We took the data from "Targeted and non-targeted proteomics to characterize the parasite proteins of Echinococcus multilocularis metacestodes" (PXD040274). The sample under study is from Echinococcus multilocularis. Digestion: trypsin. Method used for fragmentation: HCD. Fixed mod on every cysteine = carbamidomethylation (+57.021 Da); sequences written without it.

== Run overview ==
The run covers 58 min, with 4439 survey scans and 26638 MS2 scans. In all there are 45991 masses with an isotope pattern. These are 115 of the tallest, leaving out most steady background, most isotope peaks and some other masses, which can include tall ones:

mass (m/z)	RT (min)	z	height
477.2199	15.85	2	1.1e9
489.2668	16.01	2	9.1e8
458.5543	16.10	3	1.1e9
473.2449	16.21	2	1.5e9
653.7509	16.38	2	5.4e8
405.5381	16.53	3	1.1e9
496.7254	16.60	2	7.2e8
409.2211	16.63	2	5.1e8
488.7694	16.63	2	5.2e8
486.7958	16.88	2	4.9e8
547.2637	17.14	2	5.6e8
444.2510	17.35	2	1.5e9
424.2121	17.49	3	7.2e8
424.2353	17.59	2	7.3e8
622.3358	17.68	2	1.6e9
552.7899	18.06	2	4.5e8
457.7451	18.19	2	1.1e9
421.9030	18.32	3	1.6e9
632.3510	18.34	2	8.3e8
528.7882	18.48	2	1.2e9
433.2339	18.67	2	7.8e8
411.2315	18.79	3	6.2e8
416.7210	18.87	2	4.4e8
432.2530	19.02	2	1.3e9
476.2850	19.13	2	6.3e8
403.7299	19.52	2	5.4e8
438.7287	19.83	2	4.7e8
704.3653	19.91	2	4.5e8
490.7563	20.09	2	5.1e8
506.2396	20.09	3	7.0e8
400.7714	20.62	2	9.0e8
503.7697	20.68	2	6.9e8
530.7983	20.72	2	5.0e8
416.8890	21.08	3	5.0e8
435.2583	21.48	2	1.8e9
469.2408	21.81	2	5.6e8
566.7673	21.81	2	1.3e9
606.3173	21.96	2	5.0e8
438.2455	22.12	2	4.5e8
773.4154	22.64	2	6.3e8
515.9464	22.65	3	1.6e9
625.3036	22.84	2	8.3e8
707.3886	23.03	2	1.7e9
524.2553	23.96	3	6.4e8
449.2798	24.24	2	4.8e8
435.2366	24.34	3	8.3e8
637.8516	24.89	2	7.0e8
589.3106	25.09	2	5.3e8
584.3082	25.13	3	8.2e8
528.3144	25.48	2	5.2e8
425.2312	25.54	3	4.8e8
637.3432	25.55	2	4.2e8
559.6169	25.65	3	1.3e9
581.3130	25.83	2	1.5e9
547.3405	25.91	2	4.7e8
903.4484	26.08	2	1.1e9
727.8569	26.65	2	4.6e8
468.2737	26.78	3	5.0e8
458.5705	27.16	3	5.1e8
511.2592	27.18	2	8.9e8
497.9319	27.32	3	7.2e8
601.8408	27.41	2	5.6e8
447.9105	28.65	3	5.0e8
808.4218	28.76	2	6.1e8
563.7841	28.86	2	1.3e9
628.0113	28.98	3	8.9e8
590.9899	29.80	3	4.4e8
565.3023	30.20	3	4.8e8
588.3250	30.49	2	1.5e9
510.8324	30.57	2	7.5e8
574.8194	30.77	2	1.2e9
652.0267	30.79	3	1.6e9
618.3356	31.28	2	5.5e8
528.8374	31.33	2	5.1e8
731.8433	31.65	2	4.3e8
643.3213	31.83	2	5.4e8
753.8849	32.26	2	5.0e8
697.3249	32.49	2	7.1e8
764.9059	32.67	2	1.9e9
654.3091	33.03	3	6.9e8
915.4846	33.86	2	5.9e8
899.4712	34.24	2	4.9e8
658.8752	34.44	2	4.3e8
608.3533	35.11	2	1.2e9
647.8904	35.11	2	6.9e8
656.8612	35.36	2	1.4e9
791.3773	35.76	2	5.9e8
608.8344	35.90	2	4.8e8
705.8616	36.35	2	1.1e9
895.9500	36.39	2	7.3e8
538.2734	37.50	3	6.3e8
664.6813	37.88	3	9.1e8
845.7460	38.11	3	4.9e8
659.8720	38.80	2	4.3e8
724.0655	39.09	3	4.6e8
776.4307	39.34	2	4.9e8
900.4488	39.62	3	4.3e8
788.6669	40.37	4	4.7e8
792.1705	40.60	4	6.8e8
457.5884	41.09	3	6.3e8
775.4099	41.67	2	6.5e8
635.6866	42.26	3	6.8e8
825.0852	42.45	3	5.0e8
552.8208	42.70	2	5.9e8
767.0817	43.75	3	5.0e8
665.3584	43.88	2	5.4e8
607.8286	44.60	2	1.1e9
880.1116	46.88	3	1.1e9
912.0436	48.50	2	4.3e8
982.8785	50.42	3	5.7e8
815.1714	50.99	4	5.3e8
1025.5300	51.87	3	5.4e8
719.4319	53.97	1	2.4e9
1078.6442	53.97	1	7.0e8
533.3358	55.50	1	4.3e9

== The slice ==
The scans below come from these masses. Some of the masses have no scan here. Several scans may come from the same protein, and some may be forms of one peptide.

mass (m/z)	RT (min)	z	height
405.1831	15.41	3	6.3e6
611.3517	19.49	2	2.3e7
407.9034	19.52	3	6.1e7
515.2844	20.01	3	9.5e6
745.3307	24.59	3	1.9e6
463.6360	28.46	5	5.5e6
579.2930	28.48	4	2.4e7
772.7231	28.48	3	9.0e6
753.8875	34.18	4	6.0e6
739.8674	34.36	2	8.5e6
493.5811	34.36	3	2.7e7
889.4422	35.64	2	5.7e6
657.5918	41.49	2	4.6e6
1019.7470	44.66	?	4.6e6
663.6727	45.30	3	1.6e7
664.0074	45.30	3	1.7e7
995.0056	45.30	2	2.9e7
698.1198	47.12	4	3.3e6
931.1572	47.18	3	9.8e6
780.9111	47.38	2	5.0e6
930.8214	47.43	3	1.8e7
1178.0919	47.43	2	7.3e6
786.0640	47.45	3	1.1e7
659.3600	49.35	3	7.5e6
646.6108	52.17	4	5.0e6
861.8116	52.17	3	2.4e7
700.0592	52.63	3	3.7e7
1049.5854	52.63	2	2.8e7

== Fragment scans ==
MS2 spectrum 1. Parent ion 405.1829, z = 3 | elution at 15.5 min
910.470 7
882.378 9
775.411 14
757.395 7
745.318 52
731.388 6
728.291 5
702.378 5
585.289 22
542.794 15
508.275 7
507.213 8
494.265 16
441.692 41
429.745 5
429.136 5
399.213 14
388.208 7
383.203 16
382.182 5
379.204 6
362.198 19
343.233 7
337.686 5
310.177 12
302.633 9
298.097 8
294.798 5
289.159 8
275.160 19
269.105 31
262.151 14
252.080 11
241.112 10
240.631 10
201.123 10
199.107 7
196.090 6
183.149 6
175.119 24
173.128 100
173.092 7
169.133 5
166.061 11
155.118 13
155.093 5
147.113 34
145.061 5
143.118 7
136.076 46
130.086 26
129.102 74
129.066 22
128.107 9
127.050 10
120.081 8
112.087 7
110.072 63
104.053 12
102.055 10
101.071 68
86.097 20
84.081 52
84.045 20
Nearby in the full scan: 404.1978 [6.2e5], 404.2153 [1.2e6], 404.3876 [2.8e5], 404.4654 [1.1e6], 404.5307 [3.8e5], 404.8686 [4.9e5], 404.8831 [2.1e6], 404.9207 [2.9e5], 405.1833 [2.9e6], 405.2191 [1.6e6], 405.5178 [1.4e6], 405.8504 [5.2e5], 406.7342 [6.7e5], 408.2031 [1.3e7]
Peak assignments: 173.128 -> a2; 110.072 -> imm(H); 745.318 -> y5; 441.692 -> y6(2+); 175.119 -> y1; 585.289 -> y4; 399.213 -> y3; 262.151 -> y2; 104.053 -> imm(M); 201.123 -> b2; 882.378 -> y6; 507.213 -> y7(2+); 112.087 -> imm(R-NH3); 728.291 -> y5-NH3; 382.182 -> y3-NH3; 429.136 -> internal-MHC; 294.798 -> y6(3+)
Plausible peptides: {"TVMHCWHSR": "99%"}
Source protein: GCS light chain (EmuJ_000887650, A0A068YG87)

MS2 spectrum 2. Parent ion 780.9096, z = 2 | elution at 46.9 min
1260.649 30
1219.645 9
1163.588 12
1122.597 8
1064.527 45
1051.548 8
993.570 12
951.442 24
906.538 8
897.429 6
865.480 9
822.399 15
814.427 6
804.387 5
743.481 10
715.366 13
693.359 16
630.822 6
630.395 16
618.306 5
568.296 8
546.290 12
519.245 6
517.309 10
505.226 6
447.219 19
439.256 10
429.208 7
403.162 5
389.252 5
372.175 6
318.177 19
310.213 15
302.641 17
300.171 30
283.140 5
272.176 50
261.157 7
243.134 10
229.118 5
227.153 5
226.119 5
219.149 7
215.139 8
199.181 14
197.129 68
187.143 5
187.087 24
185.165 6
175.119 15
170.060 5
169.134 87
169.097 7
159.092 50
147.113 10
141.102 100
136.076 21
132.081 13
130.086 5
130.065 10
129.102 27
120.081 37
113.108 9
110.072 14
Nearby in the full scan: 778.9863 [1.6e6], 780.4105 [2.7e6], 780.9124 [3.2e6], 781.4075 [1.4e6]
Peak assignments: 159.092 -> imm(W); 272.176 -> a2; 1064.527 -> y9; 120.081 -> imm(F); 300.171 -> b2; 1260.649 -> y11; 129.102 -> y1-H2O; 951.442 -> y8; 447.219 -> y4; 318.177 -> y3; 693.359 -> y6; 822.399 -> y7; 310.213 -> internal-PVL; 715.366 -> internal-PVLEEF; 1163.588 -> y10; 546.290 -> y5; 439.256 -> internal-PVLE; 147.113 -> y1; 568.296 -> internal-PVLEE; 261.157 -> y2; 429.208 -> y4-H2O; 630.822 -> y11(2+); 372.175 -> internal-LEE; 519.245 -> internal-LEEF; 505.226 -> internal-EEFV; 130.086 -> y1-NH3; 804.387 -> y7-H2O
Plausible peptides: {"IWPVLEEFVEGNK as its M+1 isotope": "98%"}
Source protein: GCS light chain (EmuJ_000887650, A0A068YG87)

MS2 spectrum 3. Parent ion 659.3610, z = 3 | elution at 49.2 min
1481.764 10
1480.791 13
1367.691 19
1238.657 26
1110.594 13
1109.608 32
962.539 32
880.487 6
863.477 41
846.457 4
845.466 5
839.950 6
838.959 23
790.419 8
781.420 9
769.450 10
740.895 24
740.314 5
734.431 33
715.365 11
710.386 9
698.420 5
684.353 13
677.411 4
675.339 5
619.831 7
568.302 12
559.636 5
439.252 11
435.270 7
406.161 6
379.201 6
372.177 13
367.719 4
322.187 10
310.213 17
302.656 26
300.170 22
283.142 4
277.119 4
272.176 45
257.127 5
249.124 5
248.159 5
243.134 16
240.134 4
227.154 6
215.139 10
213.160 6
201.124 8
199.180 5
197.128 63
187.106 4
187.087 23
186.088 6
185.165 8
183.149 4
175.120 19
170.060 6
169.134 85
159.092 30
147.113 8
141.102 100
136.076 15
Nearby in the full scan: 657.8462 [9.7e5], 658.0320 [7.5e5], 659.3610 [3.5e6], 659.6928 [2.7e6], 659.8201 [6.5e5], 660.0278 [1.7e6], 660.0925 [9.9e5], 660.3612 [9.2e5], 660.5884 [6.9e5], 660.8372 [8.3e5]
Peak assignments: 169.134 -> internal-PV-CO; 197.128 -> internal-PV; 272.176 -> a2; 863.477 -> y7; 734.431 -> y6; 962.539 -> y8; 1109.608 -> y9; 159.092 -> imm(W); 1238.657 -> y10; 740.895 -> y12(2+); 838.959 -> y14(2+); 300.170 -> b2; 1367.691 -> y11; 175.120 -> y1; 310.213 -> internal-PVL; 243.134 -> internal-LE; 1480.791 -> y12; 684.353 -> y11(2+); 372.177 -> internal-LEE; 568.302 -> internal-PVLEE; 439.252 -> internal-PVLE; 715.365 -> internal-PVLEEF; 215.139 -> internal-LE-CO; 322.187 -> y2; 781.420 -> y13-H2O(2+); 185.165 -> internal-VL-CO; 790.419 -> y13(2+); 619.831 -> y10(2+); 435.270 -> y3; 213.160 -> internal-VL; 406.161 -> internal-EEF; 675.339 -> y11-H2O(2+); 559.636 -> y14(3+); 249.124 -> internal-EF-CO; 845.466 -> y7-H2O; 367.719 -> y6(2+); 846.457 -> y7-NH3; 277.119 -> internal-EF; 677.411 -> y5
Plausible peptides: {"IWPVLEEFVEGNKIFR": "98%"}
Source protein: GCS light chain (EmuJ_000887650, A0A068YG87)

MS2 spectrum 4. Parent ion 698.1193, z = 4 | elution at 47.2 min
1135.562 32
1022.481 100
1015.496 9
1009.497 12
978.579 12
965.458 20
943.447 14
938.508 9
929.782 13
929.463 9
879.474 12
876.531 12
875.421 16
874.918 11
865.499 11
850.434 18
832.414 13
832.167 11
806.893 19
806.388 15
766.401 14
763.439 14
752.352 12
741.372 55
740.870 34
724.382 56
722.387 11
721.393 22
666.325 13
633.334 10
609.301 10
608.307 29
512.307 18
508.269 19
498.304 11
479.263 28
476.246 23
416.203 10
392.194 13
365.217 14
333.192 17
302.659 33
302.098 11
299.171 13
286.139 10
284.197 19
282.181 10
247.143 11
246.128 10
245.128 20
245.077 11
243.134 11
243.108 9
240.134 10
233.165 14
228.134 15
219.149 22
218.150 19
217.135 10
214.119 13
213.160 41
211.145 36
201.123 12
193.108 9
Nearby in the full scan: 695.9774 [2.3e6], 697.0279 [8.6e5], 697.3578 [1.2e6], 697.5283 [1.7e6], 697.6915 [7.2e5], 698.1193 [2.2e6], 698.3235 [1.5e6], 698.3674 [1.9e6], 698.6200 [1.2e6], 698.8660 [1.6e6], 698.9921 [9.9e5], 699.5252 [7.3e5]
Peak assignments: 1022.481 -> y9; 211.145 -> b2; 1135.562 -> y10; 608.307 -> y5; 479.263 -> y4; 721.393 -> y6; 965.458 -> y8; 218.150 -> y2; 284.197 -> internal-LLG; 512.307 -> b9(2+); 850.434 -> y7; 875.421 -> y16-NH3(2+); 365.217 -> y3; 832.414 -> y7-H2O; 201.123 -> y2-NH3; 876.531 -> b8; 302.098 -> internal-GDE; 874.918 -> y16-H2O(2+); 240.134 -> y4(2+); 286.139 -> internal-LGD
Plausible peptides: {"IPPKVNQVFIGSTCLLGDELENFAK": "99%"}
Source protein: GCS light chain (EmuJ_000887650, A0A068YG87)

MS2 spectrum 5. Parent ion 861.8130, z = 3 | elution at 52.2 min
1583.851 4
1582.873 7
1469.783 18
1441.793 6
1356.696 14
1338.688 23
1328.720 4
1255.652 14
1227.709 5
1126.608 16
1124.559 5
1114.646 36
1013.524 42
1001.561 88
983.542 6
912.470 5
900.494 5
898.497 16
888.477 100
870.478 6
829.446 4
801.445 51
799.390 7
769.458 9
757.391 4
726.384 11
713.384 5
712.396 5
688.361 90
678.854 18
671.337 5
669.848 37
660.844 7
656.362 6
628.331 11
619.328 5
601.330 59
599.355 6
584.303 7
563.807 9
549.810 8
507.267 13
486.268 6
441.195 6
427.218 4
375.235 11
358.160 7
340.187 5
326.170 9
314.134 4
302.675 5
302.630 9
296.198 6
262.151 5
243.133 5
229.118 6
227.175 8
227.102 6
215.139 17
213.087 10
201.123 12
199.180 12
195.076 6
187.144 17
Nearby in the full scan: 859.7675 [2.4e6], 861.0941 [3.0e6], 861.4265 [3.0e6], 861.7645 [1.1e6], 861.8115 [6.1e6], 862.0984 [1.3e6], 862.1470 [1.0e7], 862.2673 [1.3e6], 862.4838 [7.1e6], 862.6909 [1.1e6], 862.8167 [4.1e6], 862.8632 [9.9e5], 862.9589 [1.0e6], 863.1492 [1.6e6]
Peak assignments: 888.477 -> y8; 688.361 -> y6; 1001.561 -> y9; 601.330 -> y5; 801.445 -> y7; 1013.524 -> b9; 669.848 -> b12-H2O(2+); 1114.646 -> y10; 1338.688 -> b12-H2O; 678.854 -> b12(2+); 1469.783 -> b13; 215.139 -> b2; 187.144 -> a2; 1126.608 -> b10; 898.497 -> b8; 1255.652 -> b11; 1356.696 -> b12; 507.267 -> b9(2+); 201.123 -> internal-IS; 199.180 -> internal-LI-CO; 375.235 -> y3; 726.384 -> b13-H2O(2+); 628.331 -> b11(2+); 563.807 -> b10(2+); 769.458 -> b7; 227.175 -> internal-LI; 584.303 -> y5-NH3; 358.160 -> internal-LED; 1582.873 -> b14; 227.102 -> internal-PE; 599.355 -> b5; 229.118 -> internal-LD; 486.268 -> b4; 1441.793 -> a13; 983.542 -> y9-H2O; 243.133 -> internal-LE; 671.337 -> y6-NH3; 262.151 -> y2; 619.328 -> b11-H2O(2+); 340.187 -> internal-PEL; 427.218 -> internal-LSPE; 314.134 -> internal-SPE
Plausible peptides: {"TLDRLGLEDLETLIISLSPELSR": "99%"}
Source protein: GCS light chain (EmuJ_000887650, A0A068YG87)

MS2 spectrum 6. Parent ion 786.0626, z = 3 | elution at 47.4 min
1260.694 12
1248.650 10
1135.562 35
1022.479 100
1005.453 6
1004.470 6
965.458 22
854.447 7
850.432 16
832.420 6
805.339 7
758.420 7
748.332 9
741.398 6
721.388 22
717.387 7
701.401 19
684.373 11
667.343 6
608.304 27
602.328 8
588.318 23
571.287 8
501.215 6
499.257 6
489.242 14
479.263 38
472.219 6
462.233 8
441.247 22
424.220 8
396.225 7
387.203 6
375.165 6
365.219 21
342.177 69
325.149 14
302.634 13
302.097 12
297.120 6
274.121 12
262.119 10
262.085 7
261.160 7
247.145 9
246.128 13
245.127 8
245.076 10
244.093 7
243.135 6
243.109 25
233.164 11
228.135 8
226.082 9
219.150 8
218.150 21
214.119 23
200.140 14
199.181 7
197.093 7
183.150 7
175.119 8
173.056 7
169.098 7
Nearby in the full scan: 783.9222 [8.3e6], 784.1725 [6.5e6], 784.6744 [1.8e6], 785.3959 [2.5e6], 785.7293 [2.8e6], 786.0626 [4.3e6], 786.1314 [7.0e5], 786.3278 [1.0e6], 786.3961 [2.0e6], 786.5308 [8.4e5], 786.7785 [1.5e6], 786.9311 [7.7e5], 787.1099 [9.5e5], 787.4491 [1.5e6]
Peak assignments: 1022.479 -> y9; 342.177 -> b3; 479.263 -> y4; 1135.562 -> y10; 608.304 -> y5; 243.109 -> internal-NQ; 214.119 -> b2; 588.318 -> b5; 721.388 -> y6; 441.247 -> b4; 965.458 -> y8; 365.219 -> y3; 218.150 -> y2; 701.401 -> b6; 850.432 -> y7; 325.149 -> b3-NH3; 200.140 -> y2-H2O; 246.128 -> internal-CL-CO; 274.121 -> internal-CL; 302.097 -> internal-GDE; 684.373 -> b6-NH3; 233.164 -> internal-FI-CO; 1248.650 -> y11; 245.076 -> internal-DE; 262.119 -> internal-NF; 247.145 -> internal-VF; 226.082 -> internal-EN-H2O; 571.287 -> b5-NH3; 462.233 -> y4-NH3; 424.220 -> b4-NH3; 228.135 -> internal-QV; 219.150 -> internal-VF-CO; 758.420 -> b7; 173.056 -> internal-GD; 197.093 -> b2-NH3; 244.093 -> internal-EN; 261.160 -> internal-FI; 262.085 -> internal-TC; 1005.453 -> y9-NH3; 243.135 -> internal-EL; 832.420 -> y7-H2O; 1004.470 -> y9-H2O; 741.398 -> b7-NH3
Plausible peptides: {"VNQVFIGSTCLLGDELENFAK as its M+2 isotope": "99%"}
Source protein: GCS light chain (EmuJ_000887650, A0A068YG87)

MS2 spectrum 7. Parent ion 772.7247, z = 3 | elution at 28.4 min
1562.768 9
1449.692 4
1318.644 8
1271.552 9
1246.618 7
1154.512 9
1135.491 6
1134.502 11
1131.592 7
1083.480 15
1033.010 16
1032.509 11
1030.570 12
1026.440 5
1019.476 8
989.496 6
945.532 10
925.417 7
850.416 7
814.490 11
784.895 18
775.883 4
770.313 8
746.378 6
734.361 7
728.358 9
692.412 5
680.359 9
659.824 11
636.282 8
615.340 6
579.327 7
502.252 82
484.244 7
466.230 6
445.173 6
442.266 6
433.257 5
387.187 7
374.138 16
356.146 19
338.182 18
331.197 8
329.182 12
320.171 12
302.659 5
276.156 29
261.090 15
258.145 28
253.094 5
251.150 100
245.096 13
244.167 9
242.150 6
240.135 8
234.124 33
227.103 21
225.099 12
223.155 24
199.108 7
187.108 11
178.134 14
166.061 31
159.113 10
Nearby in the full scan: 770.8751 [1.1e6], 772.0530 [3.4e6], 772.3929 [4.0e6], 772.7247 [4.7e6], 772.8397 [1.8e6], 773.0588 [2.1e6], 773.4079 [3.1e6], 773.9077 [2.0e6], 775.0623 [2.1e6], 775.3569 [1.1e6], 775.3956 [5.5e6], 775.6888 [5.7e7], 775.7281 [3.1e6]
Peak assignments: 251.150 -> b2; 502.252 -> y4; 276.156 -> y2; 258.145 -> y2-H2O; 223.155 -> a2; 227.103 -> internal-PE; 356.146 -> internal-PEE; 338.182 -> b3; 784.895 -> b14(2+); 1033.010 -> y18(2+)+i; 320.171 -> b3-H2O; 329.182 -> internal-SIQ; 225.099 -> internal-HS; 1032.509 -> y18(2+); 1134.502 -> y10; 728.358 -> y6-H2O; 1271.552 -> y11; 636.282 -> y11(2+); 1019.476 -> y9; 850.416 -> b15(2+); 484.244 -> y4-H2O; 199.108 -> internal-PE-CO; 579.327 -> b5; 734.361 -> y19(3+); 387.187 -> y3-H2O; 615.340 -> y5; 746.378 -> y6; 442.266 -> internal-SIQL; 242.150 -> internal-IQ; 253.094 -> internal-HD; 433.257 -> b4-H2O; 692.412 -> b6; 775.883 -> b14-H2O(2+)
Plausible peptides: {"LHSIQLLTHHDSADMLPEEK as its M+2 isotope": "99%"}
Source protein: GCS light chain (EmuJ_000887650, A0A068YG87)

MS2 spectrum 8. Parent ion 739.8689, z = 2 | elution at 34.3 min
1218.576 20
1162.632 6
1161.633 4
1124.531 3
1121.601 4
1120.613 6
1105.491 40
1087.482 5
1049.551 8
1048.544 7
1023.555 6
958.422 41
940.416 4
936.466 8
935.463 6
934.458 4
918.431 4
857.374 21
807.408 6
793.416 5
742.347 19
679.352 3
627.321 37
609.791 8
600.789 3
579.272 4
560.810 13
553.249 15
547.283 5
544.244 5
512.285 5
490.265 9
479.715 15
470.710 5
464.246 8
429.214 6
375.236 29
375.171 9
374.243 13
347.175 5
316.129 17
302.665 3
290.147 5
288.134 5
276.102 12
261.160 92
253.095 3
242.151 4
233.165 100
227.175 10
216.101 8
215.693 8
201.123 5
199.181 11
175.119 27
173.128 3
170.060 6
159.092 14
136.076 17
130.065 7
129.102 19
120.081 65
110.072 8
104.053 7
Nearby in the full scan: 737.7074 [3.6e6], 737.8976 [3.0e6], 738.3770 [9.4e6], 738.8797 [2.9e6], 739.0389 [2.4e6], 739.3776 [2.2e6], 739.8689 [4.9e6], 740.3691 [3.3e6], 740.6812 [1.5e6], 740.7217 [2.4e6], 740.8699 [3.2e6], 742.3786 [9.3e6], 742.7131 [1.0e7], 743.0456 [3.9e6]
Peak assignments: 233.165 -> a2; 261.160 -> b2; 120.081 -> imm(F); 958.422 -> y8; 1105.491 -> y9; 627.321 -> y5; 375.236 -> y3; 175.119 -> y1; 857.374 -> y7; 1218.576 -> y10; 742.347 -> y6; 553.249 -> y9(2+); 479.715 -> y8(2+); 374.243 -> b3; 490.265 -> y4; 110.072 -> imm(H); 609.791 -> y10(2+); 1087.482 -> y9-H2O; 201.123 -> internal-SI; 544.244 -> y9-H2O(2+); 470.710 -> y8-H2O(2+); 940.416 -> y8-H2O; 173.128 -> internal-SI-CO; 253.095 -> internal-DH; 600.789 -> y10-H2O(2+)
Plausible peptides: {"LFLFTDDHDSIR": "99%"}
Source protein: GCS light chain (EmuJ_000887650, A0A068YG87)

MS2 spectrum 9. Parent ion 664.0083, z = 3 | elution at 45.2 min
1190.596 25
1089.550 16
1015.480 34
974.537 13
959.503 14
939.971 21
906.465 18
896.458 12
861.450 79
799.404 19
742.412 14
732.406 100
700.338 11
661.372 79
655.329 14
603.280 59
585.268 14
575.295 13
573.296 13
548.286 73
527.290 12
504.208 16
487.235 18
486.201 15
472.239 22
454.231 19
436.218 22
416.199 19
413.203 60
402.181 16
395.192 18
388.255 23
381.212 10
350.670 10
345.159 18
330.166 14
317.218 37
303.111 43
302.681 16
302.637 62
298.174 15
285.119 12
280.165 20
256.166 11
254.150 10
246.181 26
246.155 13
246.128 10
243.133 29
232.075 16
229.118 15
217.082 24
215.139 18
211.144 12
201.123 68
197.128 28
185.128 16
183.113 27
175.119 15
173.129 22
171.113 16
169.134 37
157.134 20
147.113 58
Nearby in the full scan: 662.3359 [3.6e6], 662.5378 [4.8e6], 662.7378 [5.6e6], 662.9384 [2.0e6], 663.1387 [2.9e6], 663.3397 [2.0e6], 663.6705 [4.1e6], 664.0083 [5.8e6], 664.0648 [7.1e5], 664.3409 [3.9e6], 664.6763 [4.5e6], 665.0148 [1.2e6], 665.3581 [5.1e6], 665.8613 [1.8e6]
Peak assignments: 732.406 -> y7; 861.450 -> y8; 661.372 -> y6; 548.286 -> y5; 201.123 -> internal-VT; 413.203 -> internal-PVTD; 603.280 -> b6; 147.113 -> y1; 303.111 -> internal-CAA; 317.218 -> y3; 169.134 -> internal-PV-CO; 1015.480 -> b10; 243.133 -> internal-LE; 197.128 -> internal-PV; 183.113 -> internal-VT-H2O; 246.181 -> y2; 1190.596 -> y11; 217.082 -> internal-TD; 388.255 -> y4; 472.239 -> b5; 173.129 -> internal-VT-CO; 157.134 -> internal-AL-CO; 280.165 -> internal-PVT-H2O; 416.199 -> internal-ALCA; 454.231 -> b5-H2O; 799.404 -> b8; 345.159 -> internal-ALC; 215.139 -> internal-LE-CO; 171.113 -> b2; 402.181 -> internal-CAAV; 1089.550 -> y10; 185.128 -> internal-AL; 232.075 -> internal-CA; 229.118 -> internal-DL; 298.174 -> internal-PVT; 655.329 -> internal-PVTDLE; 330.166 -> internal-TDL; 585.268 -> b6-H2O; 974.537 -> y9; 700.338 -> b7
Plausible peptides: {"LGVSDMPVTDLEALCAAVK as its M+1 isotope": "99%"}
Source protein: GCS light chain (EmuJ_000887650, A0A068YG87)

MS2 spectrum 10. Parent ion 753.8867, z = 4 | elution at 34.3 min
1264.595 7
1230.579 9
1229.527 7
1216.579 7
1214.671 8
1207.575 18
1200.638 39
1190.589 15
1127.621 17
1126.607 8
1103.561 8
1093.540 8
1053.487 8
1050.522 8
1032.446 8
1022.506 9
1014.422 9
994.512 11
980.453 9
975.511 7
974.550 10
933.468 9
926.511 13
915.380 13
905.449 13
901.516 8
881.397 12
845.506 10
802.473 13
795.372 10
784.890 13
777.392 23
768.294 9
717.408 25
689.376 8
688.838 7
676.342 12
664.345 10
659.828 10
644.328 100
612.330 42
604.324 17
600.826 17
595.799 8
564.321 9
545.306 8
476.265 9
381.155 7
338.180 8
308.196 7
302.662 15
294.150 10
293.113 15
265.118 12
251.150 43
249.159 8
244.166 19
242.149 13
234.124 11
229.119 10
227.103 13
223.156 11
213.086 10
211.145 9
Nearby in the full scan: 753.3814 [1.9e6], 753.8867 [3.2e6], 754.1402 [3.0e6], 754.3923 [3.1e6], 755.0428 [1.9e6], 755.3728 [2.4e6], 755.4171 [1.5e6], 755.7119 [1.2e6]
Peak assignments: 251.150 -> b2; 1200.638 -> y10; 717.408 -> y6; 600.826 -> y10(2+); 604.324 -> y5; 302.662 -> y5(2+); 784.890 -> b14(2+); 223.156 -> a2; 974.550 -> y8; 294.150 -> y5-NH3(2+); 845.506 -> y7; 476.265 -> y4; 338.180 -> b3
Plausible peptides: {"LHSIQLLTHHDSADMLPEEKLQAVMR": "90%"}
Source protein: GCS light chain (EmuJ_000887650, A0A068YG87)
Looks chimeric with: IFCCHGGLSPDLQTMEQIR (3+), giving 545.306 -> y4; 676.342 -> y5; 777.392 -> y6; 905.449 -> y7; 1032.446 -> b9

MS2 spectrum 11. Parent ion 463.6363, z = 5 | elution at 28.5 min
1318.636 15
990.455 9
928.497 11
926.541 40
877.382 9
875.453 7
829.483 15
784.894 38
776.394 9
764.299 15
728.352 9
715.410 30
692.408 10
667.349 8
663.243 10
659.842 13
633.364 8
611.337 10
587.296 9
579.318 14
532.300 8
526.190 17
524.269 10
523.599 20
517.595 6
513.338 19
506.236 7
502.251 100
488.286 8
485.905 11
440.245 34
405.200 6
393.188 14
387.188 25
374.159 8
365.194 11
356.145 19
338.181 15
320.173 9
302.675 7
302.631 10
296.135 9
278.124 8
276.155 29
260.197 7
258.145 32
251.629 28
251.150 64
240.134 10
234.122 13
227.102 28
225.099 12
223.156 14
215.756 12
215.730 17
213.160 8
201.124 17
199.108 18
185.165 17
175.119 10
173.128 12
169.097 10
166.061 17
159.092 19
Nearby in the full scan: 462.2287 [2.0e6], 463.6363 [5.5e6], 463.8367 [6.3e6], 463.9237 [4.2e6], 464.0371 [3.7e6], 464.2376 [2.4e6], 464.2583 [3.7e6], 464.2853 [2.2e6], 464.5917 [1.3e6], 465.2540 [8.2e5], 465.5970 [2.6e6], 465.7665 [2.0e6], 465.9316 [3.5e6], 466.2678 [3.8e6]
Compared with scan 10, the neutral mass is about 698.37 Da lighter. Shared peaks include scan 10's b2, b3 and b14(2+).
Peak assignments: 502.251 -> y4; 251.150 -> b2; 784.894 -> b14(2+); 258.145 -> y2-H2O; 276.155 -> y2; 251.629 -> y4(2+); 387.188 -> y3-H2O; 523.599 -> b14(3+); 356.145 -> internal-PEE; 338.181 -> b3; 223.156 -> a2; 692.408 -> b6; 320.173 -> b3-H2O; 405.200 -> y3
Plausible peptides: {"LHSIQLLTHHDSADMLPEEK": "90%"}
Source protein: GCS light chain (EmuJ_000887650, A0A068YG87)

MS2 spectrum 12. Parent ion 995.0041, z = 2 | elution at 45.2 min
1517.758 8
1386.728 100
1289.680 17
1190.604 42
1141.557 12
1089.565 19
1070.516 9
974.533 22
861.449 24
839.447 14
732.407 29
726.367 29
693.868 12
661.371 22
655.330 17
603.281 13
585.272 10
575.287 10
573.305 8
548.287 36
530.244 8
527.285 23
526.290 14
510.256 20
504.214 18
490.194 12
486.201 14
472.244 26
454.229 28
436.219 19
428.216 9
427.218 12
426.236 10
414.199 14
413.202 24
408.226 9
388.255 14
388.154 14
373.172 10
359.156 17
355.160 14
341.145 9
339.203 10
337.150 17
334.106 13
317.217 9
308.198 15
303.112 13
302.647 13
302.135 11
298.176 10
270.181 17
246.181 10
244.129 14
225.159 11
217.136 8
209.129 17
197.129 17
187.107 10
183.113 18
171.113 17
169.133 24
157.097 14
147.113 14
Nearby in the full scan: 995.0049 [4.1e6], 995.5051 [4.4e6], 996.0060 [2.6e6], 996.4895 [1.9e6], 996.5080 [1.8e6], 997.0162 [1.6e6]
Peak assignments: 1386.728 -> y13; 1190.604 -> y11; 548.287 -> y5; 732.407 -> y7; 454.229 -> b5-H2O; 472.244 -> b5; 861.449 -> y8; 169.133 -> internal-PV-CO; 413.202 -> internal-PVTD; 974.533 -> y9; 661.371 -> y6; 1089.565 -> y10; 1289.680 -> y12; 655.330 -> internal-PVTDLE; 359.156 -> internal-GVSD; 270.181 -> b3; 171.113 -> b2; 197.129 -> internal-PV; 157.097 -> internal-GV; 147.113 -> y1; 244.129 -> internal-GVS; 388.255 -> y4; 526.290 -> internal-PVTDL; 334.106 -> internal-SDM; 603.281 -> b6; 303.112 -> internal-CAA; 693.868 -> y13(2+); 302.135 -> internal-VSD; 575.287 -> a6; 246.181 -> y2; 585.272 -> b6-H2O; 298.176 -> internal-PVT; 187.107 -> internal-VS; 339.203 -> b4-H2O; 317.217 -> y3; 1517.758 -> y14
Plausible peptides: {"LGVSDMPVTDLEALCAAVK": "99%"}
Source protein: GCS light chain (EmuJ_000887650, A0A068YG87)

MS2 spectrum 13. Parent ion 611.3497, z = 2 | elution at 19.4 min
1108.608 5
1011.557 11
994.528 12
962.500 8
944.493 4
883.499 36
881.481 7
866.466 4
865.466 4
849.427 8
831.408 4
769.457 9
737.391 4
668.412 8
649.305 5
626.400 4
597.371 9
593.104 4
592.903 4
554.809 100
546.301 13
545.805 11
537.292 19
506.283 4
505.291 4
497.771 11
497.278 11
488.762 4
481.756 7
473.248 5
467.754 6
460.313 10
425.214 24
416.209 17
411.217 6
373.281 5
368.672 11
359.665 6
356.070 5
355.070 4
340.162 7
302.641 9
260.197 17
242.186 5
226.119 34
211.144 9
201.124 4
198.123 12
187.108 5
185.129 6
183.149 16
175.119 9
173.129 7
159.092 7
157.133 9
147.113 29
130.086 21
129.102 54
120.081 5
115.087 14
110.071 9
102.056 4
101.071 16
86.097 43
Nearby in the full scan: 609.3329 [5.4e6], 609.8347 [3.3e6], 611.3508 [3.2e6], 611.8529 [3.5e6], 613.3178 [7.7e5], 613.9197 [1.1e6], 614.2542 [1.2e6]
Peak assignments: 554.809 -> y10(2+); 129.102 -> y1-H2O; 86.097 -> imm(L/I); 883.499 -> y8; 226.119 -> internal-PQ; 147.113 -> y1; 425.214 -> b8(2+); 130.086 -> y1-NH3; 416.209 -> b8-H2O(2+); 260.197 -> y2; 101.071 -> imm(Q); 183.149 -> a2; 546.301 -> y10-NH3(2+); 994.528 -> y9-NH3; 198.123 -> internal-PQ-CO; 497.771 -> y9-NH3(2+); 497.278 -> y9-H2O(2+); 1011.557 -> y9; 545.805 -> y10-H2O(2+); 460.313 -> y4; 211.144 -> b2; 597.371 -> y5; 769.457 -> y7; 110.071 -> imm(H); 668.412 -> y6; 849.427 -> b8; 962.500 -> b9; 173.129 -> internal-SL-CO; 340.162 -> internal-PQN; 481.756 -> b9(2+); 242.186 -> y2-H2O; 1108.608 -> y10; 373.281 -> y3; 649.305 -> internal-PQNTAH; 831.408 -> b8-H2O; 506.283 -> y9(2+); 944.493 -> b9-H2O; 201.124 -> internal-SL; 866.466 -> y8-NH3
Plausible peptides: {"IPQNTAHSLLK": "99%"}
Source protein: GCS light chain (EmuJ_000887650, A0A068YG87)

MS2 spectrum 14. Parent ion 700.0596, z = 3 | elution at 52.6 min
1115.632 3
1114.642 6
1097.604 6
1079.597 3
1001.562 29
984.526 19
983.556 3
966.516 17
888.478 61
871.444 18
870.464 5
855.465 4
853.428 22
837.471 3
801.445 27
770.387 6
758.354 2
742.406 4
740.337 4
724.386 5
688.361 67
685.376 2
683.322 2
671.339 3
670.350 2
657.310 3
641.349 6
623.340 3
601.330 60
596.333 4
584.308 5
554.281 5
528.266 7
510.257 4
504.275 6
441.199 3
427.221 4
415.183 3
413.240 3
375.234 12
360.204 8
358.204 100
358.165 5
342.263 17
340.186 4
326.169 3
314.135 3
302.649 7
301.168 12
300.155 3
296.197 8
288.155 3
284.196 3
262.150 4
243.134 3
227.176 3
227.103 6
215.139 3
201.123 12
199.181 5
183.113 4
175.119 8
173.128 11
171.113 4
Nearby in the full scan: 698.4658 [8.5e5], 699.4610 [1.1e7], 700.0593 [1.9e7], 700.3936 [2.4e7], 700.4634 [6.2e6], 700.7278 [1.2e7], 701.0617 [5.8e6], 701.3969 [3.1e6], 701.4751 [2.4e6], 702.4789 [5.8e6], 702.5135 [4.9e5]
Against scan 5, the neutral mass is about 485.26 Da lighter. The peaks in common include scan 5's y2, y3, y5, y6, y7, y8, y9 and y10. Moved by the same mass: scan 5's b7 to 284.196 (b3 here), b8 to 413.240 (b4 here), b9 to 528.266 (b5 here), b10 to 641.349 (b6 here), b11 to 770.387 (b7 here).
Peak assignments: 358.204 -> y3-NH3; 688.361 -> y6; 888.478 -> y8; 601.330 -> y5; 1001.562 -> y9; 801.445 -> y7; 853.428 -> b8-H2O; 984.526 -> b9; 871.444 -> b8; 966.516 -> b9-H2O; 375.234 -> y3; 201.123 -> internal-IS; 301.168 -> y5(2+); 173.128 -> internal-IS-CO; 175.119 -> y1; 528.266 -> b5; 1097.604 -> b10; 227.103 -> internal-PE; 504.275 -> y4; 1114.642 -> y10; 770.387 -> b7; 641.349 -> b6; 199.181 -> internal-LI-CO; 870.464 -> y8-H2O; 584.308 -> y5-NH3; 183.113 -> internal-IS-H2O; 510.257 -> b5-H2O; 171.113 -> b2; 262.150 -> y2; 340.186 -> internal-PEL; 427.221 -> internal-LSPE; 413.240 -> b4; 284.196 -> b3; 983.556 -> y9-H2O; 671.339 -> y6-NH3; 1079.597 -> b10-H2O; 215.139 -> internal-TL; 314.135 -> internal-SPE; 243.134 -> internal-LE; 227.176 -> internal-LI; 288.155 -> internal-SLS; 415.183 -> internal-GLED; 300.155 -> internal-GLE; 623.340 -> b6-H2O; 670.350 -> y6-H2O
Plausible peptides: {"LGLEDLETLIISLSPELSR": "99%"}
Source protein: GCS light chain (EmuJ_000887650, A0A068YG87)

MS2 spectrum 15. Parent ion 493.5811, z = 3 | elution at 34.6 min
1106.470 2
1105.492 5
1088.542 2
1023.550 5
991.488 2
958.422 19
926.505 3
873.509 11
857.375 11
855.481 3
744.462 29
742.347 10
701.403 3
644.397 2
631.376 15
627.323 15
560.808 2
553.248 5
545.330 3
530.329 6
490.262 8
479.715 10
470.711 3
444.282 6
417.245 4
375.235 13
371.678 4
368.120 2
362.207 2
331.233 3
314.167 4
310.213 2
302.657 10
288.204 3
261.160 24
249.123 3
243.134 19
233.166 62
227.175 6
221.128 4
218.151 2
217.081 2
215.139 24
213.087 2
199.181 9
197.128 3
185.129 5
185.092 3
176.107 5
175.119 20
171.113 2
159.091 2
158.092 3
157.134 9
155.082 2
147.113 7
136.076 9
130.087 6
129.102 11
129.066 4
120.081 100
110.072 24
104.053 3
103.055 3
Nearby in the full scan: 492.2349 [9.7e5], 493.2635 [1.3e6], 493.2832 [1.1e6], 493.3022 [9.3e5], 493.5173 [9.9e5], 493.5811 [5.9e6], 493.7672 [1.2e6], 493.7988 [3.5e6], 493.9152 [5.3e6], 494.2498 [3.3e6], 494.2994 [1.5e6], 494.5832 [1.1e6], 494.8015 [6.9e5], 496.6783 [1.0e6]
The same neutral mass as scan 8, at another charge and at about the same time. Recurring here: scan 8's y4, y5, y6, y7, y8, y8(2+), y9 and y9(2+).
Peak assignments: 120.081 -> imm(F); 233.166 -> a2; 261.160 -> b2; 110.072 -> imm(H); 175.119 -> y1; 958.422 -> y8; 627.323 -> y5; 375.235 -> y3; 857.375 -> y7; 742.347 -> y6; 479.715 -> y8(2+); 490.262 -> y4; 1105.492 -> y9; 553.248 -> y9(2+); 221.128 -> internal-FT-CO; 371.678 -> y6(2+); 314.167 -> y5(2+); 158.092 -> y1-NH3; 249.123 -> internal-FT; 288.204 -> y2; 470.711 -> y8-H2O(2+); 217.081 -> internal-TD; 362.207 -> internal-LFT; 368.120 -> internal-DDH
Plausible peptides: {"LFLFTDDHDSIR": "99%"}
Source protein: GCS light chain (EmuJ_000887650, A0A068YG87)

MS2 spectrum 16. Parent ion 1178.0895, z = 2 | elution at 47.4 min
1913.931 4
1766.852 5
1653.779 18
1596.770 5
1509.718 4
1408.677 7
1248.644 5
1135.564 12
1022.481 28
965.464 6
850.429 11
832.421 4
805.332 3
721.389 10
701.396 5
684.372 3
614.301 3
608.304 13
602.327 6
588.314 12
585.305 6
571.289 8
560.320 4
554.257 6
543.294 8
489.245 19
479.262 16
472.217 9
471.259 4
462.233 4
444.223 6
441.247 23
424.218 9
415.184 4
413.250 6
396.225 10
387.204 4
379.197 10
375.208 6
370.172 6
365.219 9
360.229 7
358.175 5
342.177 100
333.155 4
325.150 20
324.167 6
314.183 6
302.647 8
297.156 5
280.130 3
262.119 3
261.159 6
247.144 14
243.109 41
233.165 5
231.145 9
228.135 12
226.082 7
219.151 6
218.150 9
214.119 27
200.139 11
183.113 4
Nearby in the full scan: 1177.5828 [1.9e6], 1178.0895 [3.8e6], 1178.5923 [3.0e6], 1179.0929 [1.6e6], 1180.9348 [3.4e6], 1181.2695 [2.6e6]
Peak assignments: 342.177 -> b3; 243.109 -> internal-NQ; 1022.481 -> y9; 214.119 -> b2; 441.247 -> b4; 325.150 -> b3-NH3; 489.245 -> internal-NQVF; 1653.779 -> y15; 479.262 -> y4; 247.144 -> internal-VF; 608.304 -> y5; 228.135 -> internal-QV; 588.314 -> b5; 1135.564 -> y10; 850.429 -> y7; 200.139 -> y2-H2O; 721.389 -> y6; 424.218 -> b4-NH3; 218.150 -> y2; 365.219 -> y3; 571.289 -> b5-NH3; 360.229 -> internal-VFI; 1408.677 -> y12; 219.151 -> internal-VF-CO; 324.167 -> b3-H2O; 314.183 -> a3; 965.464 -> y8; 261.159 -> internal-FI; 413.250 -> a4; 1766.852 -> y16; 1248.644 -> y11; 233.165 -> internal-FI-CO; 701.396 -> b6; 1596.770 -> y14; 387.204 -> internal-CLL; 560.320 -> a5; 1913.931 -> y17; 1509.718 -> y13; 462.233 -> y4-NH3; 415.184 -> internal-LGDE; 832.421 -> y7-H2O; 333.155 -> internal-NFA; 684.372 -> b6-NH3; 262.119 -> internal-NF
Plausible peptides: {"VNQVFIGSTCLLGDELENFAK as its M+1 isotope": "99%"}
Source protein: GCS light chain (EmuJ_000887650, A0A068YG87)

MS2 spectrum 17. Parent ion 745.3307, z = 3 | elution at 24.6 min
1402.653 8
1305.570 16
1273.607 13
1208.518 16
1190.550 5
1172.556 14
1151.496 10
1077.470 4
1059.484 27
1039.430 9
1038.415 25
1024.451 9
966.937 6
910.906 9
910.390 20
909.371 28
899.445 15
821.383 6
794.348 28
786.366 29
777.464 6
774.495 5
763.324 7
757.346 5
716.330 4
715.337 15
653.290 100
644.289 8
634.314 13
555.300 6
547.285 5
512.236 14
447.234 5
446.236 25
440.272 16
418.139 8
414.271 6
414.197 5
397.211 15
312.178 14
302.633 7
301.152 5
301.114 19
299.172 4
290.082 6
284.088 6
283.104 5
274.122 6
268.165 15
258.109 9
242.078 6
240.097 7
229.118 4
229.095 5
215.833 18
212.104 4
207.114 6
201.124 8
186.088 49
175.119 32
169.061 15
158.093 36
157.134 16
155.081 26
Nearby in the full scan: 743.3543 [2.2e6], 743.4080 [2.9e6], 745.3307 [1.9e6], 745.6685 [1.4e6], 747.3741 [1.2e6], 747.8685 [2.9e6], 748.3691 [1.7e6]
Peak assignments: 186.088 -> b2; 158.093 -> a2; 175.119 -> y1; 786.366 -> y6; 1059.484 -> y8; 910.390 -> y14(2+); 301.114 -> b3; 440.272 -> y3; 169.061 -> b2-NH3; 715.337 -> y5; 899.445 -> y7; 312.178 -> y2; 1172.556 -> y9; 1273.607 -> y10; 1024.451 -> y16(2+); 258.109 -> internal-EQ; 201.124 -> internal-DL-CO; 1402.653 -> y11; 418.139 -> internal-CEQ; 240.097 -> internal-EQ-H2O; 274.122 -> internal-LC; 966.937 -> y15(2+); 290.082 -> internal-CE; 284.088 -> b3-NH3; 555.300 -> y4; 821.383 -> y13-H2O(2+); 757.346 -> y12-NH3(2+); 414.197 -> b4; 283.104 -> b3-H2O; 229.118 -> internal-DL
Plausible peptides: {"NADLCEQETLCIACDKHR as its M+1 isotope": "99%"}
Source protein: GCS light chain (EmuJ_000887650, A0A068YG87)

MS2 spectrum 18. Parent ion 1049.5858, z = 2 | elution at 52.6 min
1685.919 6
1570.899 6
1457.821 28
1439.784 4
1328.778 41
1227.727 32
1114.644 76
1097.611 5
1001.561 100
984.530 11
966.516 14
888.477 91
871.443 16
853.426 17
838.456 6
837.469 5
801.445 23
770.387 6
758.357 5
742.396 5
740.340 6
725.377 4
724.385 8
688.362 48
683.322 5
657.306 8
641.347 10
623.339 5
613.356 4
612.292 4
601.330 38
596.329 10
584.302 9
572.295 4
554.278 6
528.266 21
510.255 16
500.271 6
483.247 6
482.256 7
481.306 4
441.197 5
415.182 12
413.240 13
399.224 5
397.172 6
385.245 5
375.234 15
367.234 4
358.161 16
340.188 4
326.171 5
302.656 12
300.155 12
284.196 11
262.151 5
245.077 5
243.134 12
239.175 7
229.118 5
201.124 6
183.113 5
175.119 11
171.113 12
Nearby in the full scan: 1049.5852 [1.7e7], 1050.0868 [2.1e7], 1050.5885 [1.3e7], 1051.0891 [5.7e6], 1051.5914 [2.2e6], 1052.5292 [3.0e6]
The same neutral mass as scan 14, in a different charge state and at about the same time. The peaks in common include that scan's y2, y3, y5, y6, y7, y8, y9 and y10.
Peak assignments: 1001.561 -> y9; 888.477 -> y8; 1114.644 -> y10; 688.362 -> y6; 1328.778 -> y12; 601.330 -> y5; 1227.727 -> y11; 1457.821 -> y13; 801.445 -> y7; 528.266 -> b5; 853.426 -> b8-H2O; 358.161 -> internal-LED; 871.443 -> b8; 510.255 -> b5-H2O; 375.234 -> y3; 966.516 -> b9-H2O; 413.240 -> b4; 415.182 -> internal-GLED; 300.155 -> internal-GLE; 243.134 -> internal-LE; 171.113 -> b2; 175.119 -> y1; 984.530 -> b9; 284.196 -> b3; 641.347 -> b6; 584.302 -> y5-NH3; 770.387 -> b7; 500.271 -> a5; 1570.899 -> y14; 1685.919 -> y15; 201.124 -> internal-IS; 262.151 -> y2; 245.077 -> internal-ED; 1097.611 -> b10; 385.245 -> a4; 183.113 -> internal-IS-H2O; 229.118 -> internal-DL; 623.339 -> b6-H2O; 742.396 -> a7; 613.356 -> a6; 340.188 -> internal-PEL
Plausible peptides: {"LGLEDLETLIISLSPELSR": "99%"}
Source protein: GCS light chain (EmuJ_000887650, A0A068YG87)

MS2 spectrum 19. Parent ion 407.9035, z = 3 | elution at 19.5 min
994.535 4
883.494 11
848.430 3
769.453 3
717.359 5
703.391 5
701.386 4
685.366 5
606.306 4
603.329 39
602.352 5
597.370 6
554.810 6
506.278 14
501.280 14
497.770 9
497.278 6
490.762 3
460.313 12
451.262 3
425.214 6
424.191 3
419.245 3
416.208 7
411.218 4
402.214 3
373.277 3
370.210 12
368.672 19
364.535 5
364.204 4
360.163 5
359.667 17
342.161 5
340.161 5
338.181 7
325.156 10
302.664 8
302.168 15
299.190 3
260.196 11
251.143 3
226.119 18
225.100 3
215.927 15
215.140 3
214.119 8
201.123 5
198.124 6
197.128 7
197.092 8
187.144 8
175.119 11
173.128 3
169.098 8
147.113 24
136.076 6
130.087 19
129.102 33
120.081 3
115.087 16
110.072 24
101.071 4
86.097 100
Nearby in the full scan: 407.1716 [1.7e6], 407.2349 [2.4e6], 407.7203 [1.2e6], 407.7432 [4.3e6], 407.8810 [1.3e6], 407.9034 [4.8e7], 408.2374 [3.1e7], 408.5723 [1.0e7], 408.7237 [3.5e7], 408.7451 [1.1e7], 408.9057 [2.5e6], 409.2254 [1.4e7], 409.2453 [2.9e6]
Same neutral mass as scan 13, in a different charge state and at about the same time. Shared peaks include scan 13's y2, y3, y4, y5, y7, y8, y9(2+) and y10(2+).
Peak assignments: 86.097 -> imm(L/I); 129.102 -> y1-H2O; 110.072 -> imm(H); 147.113 -> y1; 130.087 -> y1-NH3; 226.119 -> internal-PQ; 506.278 -> y9(2+); 370.210 -> y10(3+); 460.313 -> y4; 260.196 -> y2; 883.494 -> y8; 497.770 -> y9-NH3(2+); 187.144 -> y3(2+); 416.208 -> b8-H2O(2+); 338.181 -> internal-HSL; 425.214 -> b8(2+); 497.278 -> y9-H2O(2+); 597.370 -> y5; 198.124 -> internal-PQ-CO; 554.810 -> y10(2+); 340.161 -> internal-PQN; 201.123 -> internal-SL; 101.071 -> imm(Q); 994.535 -> y9-NH3; 225.100 -> internal-HS; 299.190 -> y5(2+); 373.277 -> y3; 173.128 -> internal-SL-CO; 451.262 -> internal-HSLL; 769.453 -> y7; 424.191 -> internal-NTAH
Plausible peptides: {"IPQNTAHSLLK": "99%"}
Source protein: GCS light chain (EmuJ_000887650, A0A068YG87)

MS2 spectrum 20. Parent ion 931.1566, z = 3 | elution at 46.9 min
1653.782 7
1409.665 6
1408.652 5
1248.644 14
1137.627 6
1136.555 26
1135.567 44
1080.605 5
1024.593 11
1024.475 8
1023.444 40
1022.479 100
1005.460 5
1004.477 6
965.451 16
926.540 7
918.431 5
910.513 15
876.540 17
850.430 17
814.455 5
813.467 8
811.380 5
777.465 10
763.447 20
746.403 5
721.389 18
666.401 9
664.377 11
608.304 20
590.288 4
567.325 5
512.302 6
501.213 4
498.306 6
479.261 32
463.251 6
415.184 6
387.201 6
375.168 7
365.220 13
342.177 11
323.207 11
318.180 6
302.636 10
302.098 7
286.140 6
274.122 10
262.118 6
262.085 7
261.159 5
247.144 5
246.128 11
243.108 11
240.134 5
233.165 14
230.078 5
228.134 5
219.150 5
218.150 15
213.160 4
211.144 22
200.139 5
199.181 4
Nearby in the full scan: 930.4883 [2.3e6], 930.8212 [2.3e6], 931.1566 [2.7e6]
Peak assignments: 1022.479 -> y9; 1135.567 -> y10; 479.261 -> y4; 211.144 -> b2; 608.304 -> y5; 721.389 -> y6; 850.430 -> y7; 965.451 -> y8; 218.150 -> y2; 1248.644 -> y11; 233.165 -> internal-FI-CO; 365.220 -> y3; 664.377 -> internal-PPKVNQ; 246.128 -> internal-CL-CO; 342.177 -> internal-VNQ; 323.207 -> internal-PPK; 243.108 -> internal-NQ; 777.465 -> b7; 274.122 -> internal-CL; 1653.782 -> y15; 262.085 -> internal-TC; 302.098 -> internal-GDE; 375.168 -> internal-TCL; 318.180 -> internal-FIG; 415.184 -> internal-LGDE; 1004.477 -> y9-H2O; 512.302 -> b9(2+); 262.118 -> internal-NF; 286.140 -> internal-LGD; 247.144 -> internal-VF; 200.139 -> y2-H2O; 228.134 -> internal-QV; 1005.460 -> y9-NH3; 261.159 -> internal-FI; 240.134 -> y4(2+); 567.325 -> internal-PKVNQ; 219.150 -> internal-VF-CO; 590.288 -> y5-H2O
Plausible peptides: {"IPPKVNQVFIGSTCLLGDELENFAK as its M+2 isotope": "99%"}
Source protein: GCS light chain (EmuJ_000887650, A0A068YG87)

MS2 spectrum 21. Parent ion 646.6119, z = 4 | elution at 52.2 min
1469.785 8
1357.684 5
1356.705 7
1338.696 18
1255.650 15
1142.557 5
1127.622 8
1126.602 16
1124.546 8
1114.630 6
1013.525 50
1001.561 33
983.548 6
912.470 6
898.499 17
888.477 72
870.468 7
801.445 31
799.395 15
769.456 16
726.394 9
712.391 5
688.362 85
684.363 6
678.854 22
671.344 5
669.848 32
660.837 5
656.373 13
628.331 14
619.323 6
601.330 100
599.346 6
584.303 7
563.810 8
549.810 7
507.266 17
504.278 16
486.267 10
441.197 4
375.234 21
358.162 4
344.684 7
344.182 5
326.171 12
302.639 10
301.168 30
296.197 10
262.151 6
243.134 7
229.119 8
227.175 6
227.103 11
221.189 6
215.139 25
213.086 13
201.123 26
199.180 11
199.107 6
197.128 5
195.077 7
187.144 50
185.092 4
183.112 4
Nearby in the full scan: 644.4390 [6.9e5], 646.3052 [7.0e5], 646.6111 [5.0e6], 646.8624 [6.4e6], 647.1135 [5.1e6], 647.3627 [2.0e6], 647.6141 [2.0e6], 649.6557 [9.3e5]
Same neutral mass as scan 5, at another charge and at about the same time. Shared peaks include scan 5's b13, y2, y3, y5, y6, y7, y8 and y9.
Peak assignments: 601.330 -> y5; 688.362 -> y6; 888.477 -> y8; 187.144 -> a2; 1013.525 -> b9; 1001.561 -> y9; 669.848 -> b12-H2O(2+); 801.445 -> y7; 301.168 -> y5(2+); 201.123 -> internal-IS; 215.139 -> b2; 678.854 -> b12(2+); 375.234 -> y3; 1338.696 -> b12-H2O; 507.266 -> b9(2+); 898.499 -> b8; 769.456 -> b7; 504.278 -> y4; 1126.602 -> b10; 1255.650 -> b11; 628.331 -> b11(2+); 656.373 -> b6; 326.171 -> internal-LET-H2O; 199.180 -> internal-LI-CO; 227.103 -> internal-PE; 486.267 -> b4; 726.394 -> b13-H2O(2+); 563.810 -> b10(2+); 1469.785 -> b13; 229.119 -> internal-LD; 344.684 -> y6(2+); 870.468 -> y8-H2O; 1356.705 -> b12; 243.134 -> internal-LE; 584.303 -> y5-NH3; 227.175 -> internal-LI; 199.107 -> internal-PE-CO; 599.346 -> b5; 619.323 -> b11-H2O(2+); 262.151 -> y2; 983.548 -> y9-H2O; 344.182 -> internal-LET; 197.128 -> b2-H2O; 183.112 -> internal-IS-H2O; 358.162 -> internal-LED; 185.092 -> internal-SP
Plausible peptides: {"TLDRLGLEDLETLIISLSPELSR": "99%"}
Source protein: GCS light chain (EmuJ_000887650, A0A068YG87)

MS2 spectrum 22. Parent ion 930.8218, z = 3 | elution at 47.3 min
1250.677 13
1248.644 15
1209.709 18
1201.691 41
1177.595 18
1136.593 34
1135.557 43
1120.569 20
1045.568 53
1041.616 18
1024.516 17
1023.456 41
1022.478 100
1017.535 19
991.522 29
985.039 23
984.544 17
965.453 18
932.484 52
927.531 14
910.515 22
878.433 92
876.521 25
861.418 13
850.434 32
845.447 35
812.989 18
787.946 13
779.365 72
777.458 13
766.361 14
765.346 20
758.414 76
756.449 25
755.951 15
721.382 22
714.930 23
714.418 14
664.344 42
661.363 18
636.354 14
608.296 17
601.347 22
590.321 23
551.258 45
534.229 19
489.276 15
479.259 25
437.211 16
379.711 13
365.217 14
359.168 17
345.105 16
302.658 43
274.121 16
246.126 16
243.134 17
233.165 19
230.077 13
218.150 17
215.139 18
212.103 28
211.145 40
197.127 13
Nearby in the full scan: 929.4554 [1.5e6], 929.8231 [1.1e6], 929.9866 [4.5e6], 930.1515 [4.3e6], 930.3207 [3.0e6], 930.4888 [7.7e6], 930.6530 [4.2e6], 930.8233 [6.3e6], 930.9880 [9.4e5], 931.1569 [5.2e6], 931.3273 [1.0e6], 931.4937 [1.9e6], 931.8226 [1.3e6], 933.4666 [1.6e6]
Peak assignments: 1022.478 -> y9; 1135.557 -> y10; 211.145 -> b2; 850.434 -> y7; 479.259 -> y4; 876.521 -> b8; 721.382 -> y6; 965.453 -> y8; 1177.595 -> y21(2+); 608.296 -> y5; 218.150 -> y2; 1248.644 -> y11; 365.217 -> y3; 777.458 -> b7
Plausible peptides: {"IPPKVNQVFIGSTCLLGDELENFAK as its M+1 isotope": "99%"}
Source protein: GCS light chain (EmuJ_000887650, A0A068YG87)

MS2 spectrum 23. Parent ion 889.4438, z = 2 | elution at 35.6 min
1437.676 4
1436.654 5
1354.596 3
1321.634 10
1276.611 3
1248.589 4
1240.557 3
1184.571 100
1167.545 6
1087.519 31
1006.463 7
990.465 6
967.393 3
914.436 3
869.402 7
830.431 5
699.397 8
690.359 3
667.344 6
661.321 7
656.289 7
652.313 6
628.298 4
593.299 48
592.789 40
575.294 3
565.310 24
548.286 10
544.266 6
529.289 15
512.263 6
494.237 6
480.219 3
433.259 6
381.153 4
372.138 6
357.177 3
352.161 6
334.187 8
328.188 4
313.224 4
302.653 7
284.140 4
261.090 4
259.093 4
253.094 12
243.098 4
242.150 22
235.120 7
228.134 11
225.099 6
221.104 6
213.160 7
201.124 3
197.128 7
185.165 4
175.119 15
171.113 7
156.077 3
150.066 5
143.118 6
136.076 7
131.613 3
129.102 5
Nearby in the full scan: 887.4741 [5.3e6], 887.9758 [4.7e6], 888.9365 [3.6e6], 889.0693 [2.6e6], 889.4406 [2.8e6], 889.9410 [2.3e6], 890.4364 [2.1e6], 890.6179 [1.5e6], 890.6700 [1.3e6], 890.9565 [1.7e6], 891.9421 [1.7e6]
Peak assignments: 1184.571 -> y10; 593.299 -> b6; 592.789 -> y10(2+); 1087.519 -> y9; 565.310 -> a6; 242.150 -> b3; 529.289 -> y4; 175.119 -> y1; 253.094 -> internal-DH; 1321.634 -> y11; 699.397 -> y6; 171.113 -> internal-GL; 213.160 -> internal-LV; 656.289 -> internal-PPCMGL; 661.321 -> y11(2+); 235.120 -> internal-HP; 512.263 -> y4-NH3; 143.118 -> internal-GL-CO; 1167.545 -> y10-NH3; 225.099 -> internal-DH-CO; 544.266 -> y9(2+); 990.465 -> y8; 352.161 -> internal-VDH; 830.431 -> y7; 1436.654 -> y12; 1248.589 -> b12; 185.165 -> internal-LV-CO; 284.140 -> internal-PW; 328.188 -> internal-LVD; 690.359 -> b7; 575.294 -> b6-H2O
Plausible peptides: {"GALVDHPPCMGLPWAR as its M+1 isotope": "99%"}
Source protein: GCS light chain (EmuJ_000887650, A0A068YG87)

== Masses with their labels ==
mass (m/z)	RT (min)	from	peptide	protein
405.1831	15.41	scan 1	TVMHCWHSR	GCS light chain (A0A068YG87)
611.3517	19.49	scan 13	IPQNTAHSLLK	GCS light chain (A0A068YG87)
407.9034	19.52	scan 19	IPQNTAHSLLK	GCS light chain (A0A068YG87)
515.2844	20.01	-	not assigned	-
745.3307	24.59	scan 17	NADLCEQETLCIACDKHR as its M+1 isotope	GCS light chain (A0A068YG87)
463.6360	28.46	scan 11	LHSIQLLTHHDSADMLPEEK	GCS light chain (A0A068YG87)
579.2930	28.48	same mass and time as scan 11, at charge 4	LHSIQLLTHHDSADMLPEEK	GCS light chain (A0A068YG87)
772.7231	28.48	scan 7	LHSIQLLTHHDSADMLPEEK as its M+2 isotope	GCS light chain (A0A068YG87)
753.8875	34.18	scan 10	LHSIQLLTHHDSADMLPEEKLQAVMR	GCS light chain (A0A068YG87)
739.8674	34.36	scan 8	LFLFTDDHDSIR	GCS light chain (A0A068YG87)
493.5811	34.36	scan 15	LFLFTDDHDSIR	GCS light chain (A0A068YG87)
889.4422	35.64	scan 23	GALVDHPPCMGLPWAR as its M+1 isotope	GCS light chain (A0A068YG87)
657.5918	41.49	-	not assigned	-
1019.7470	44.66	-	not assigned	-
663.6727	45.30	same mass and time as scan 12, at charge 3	LGVSDMPVTDLEALCAAVK	GCS light chain (A0A068YG87)
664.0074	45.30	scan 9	LGVSDMPVTDLEALCAAVK as its M+1 isotope	GCS light chain (A0A068YG87)
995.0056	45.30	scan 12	LGVSDMPVTDLEALCAAVK	GCS light chain (A0A068YG87)
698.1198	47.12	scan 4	IPPKVNQVFIGSTCLLGDELENFAK	GCS light chain (A0A068YG87)
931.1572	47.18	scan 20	IPPKVNQVFIGSTCLLGDELENFAK as its M+2 isotope	GCS light chain (A0A068YG87)
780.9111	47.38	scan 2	IWPVLEEFVEGNK as its M+1 isotope	GCS light chain (A0A068YG87)
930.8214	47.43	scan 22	IPPKVNQVFIGSTCLLGDELENFAK as its M+1 isotope	GCS light chain (A0A068YG87)
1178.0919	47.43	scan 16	VNQVFIGSTCLLGDELENFAK as its M+1 isotope	GCS light chain (A0A068YG87)
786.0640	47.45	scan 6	VNQVFIGSTCLLGDELENFAK as its M+2 isotope	GCS light chain (A0A068YG87)
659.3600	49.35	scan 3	IWPVLEEFVEGNKIFR	GCS light chain (A0A068YG87)
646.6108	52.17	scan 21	TLDRLGLEDLETLIISLSPELSR	GCS light chain (A0A068YG87)
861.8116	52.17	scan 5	TLDRLGLEDLETLIISLSPELSR	GCS light chain (A0A068YG87)
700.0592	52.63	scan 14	LGLEDLETLIISLSPELSR	GCS light chain (A0A068YG87)
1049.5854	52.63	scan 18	LGLEDLETLIISLSPELSR	GCS light chain (A0A068YG87)

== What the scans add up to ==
- Scans 1, 2, 3, 4, 5, 6, 7, 8, 9, 10, 11, 12, 13, 14, 15, 16, 17, 18, 19, 20, 21, 22 and 23: 14 peptides of GCS light chain (EmuJ_000887650, A0A068YG87). These scans cover residues 39-47, 49-66, 83-94 and 100-235 of its 300 residues.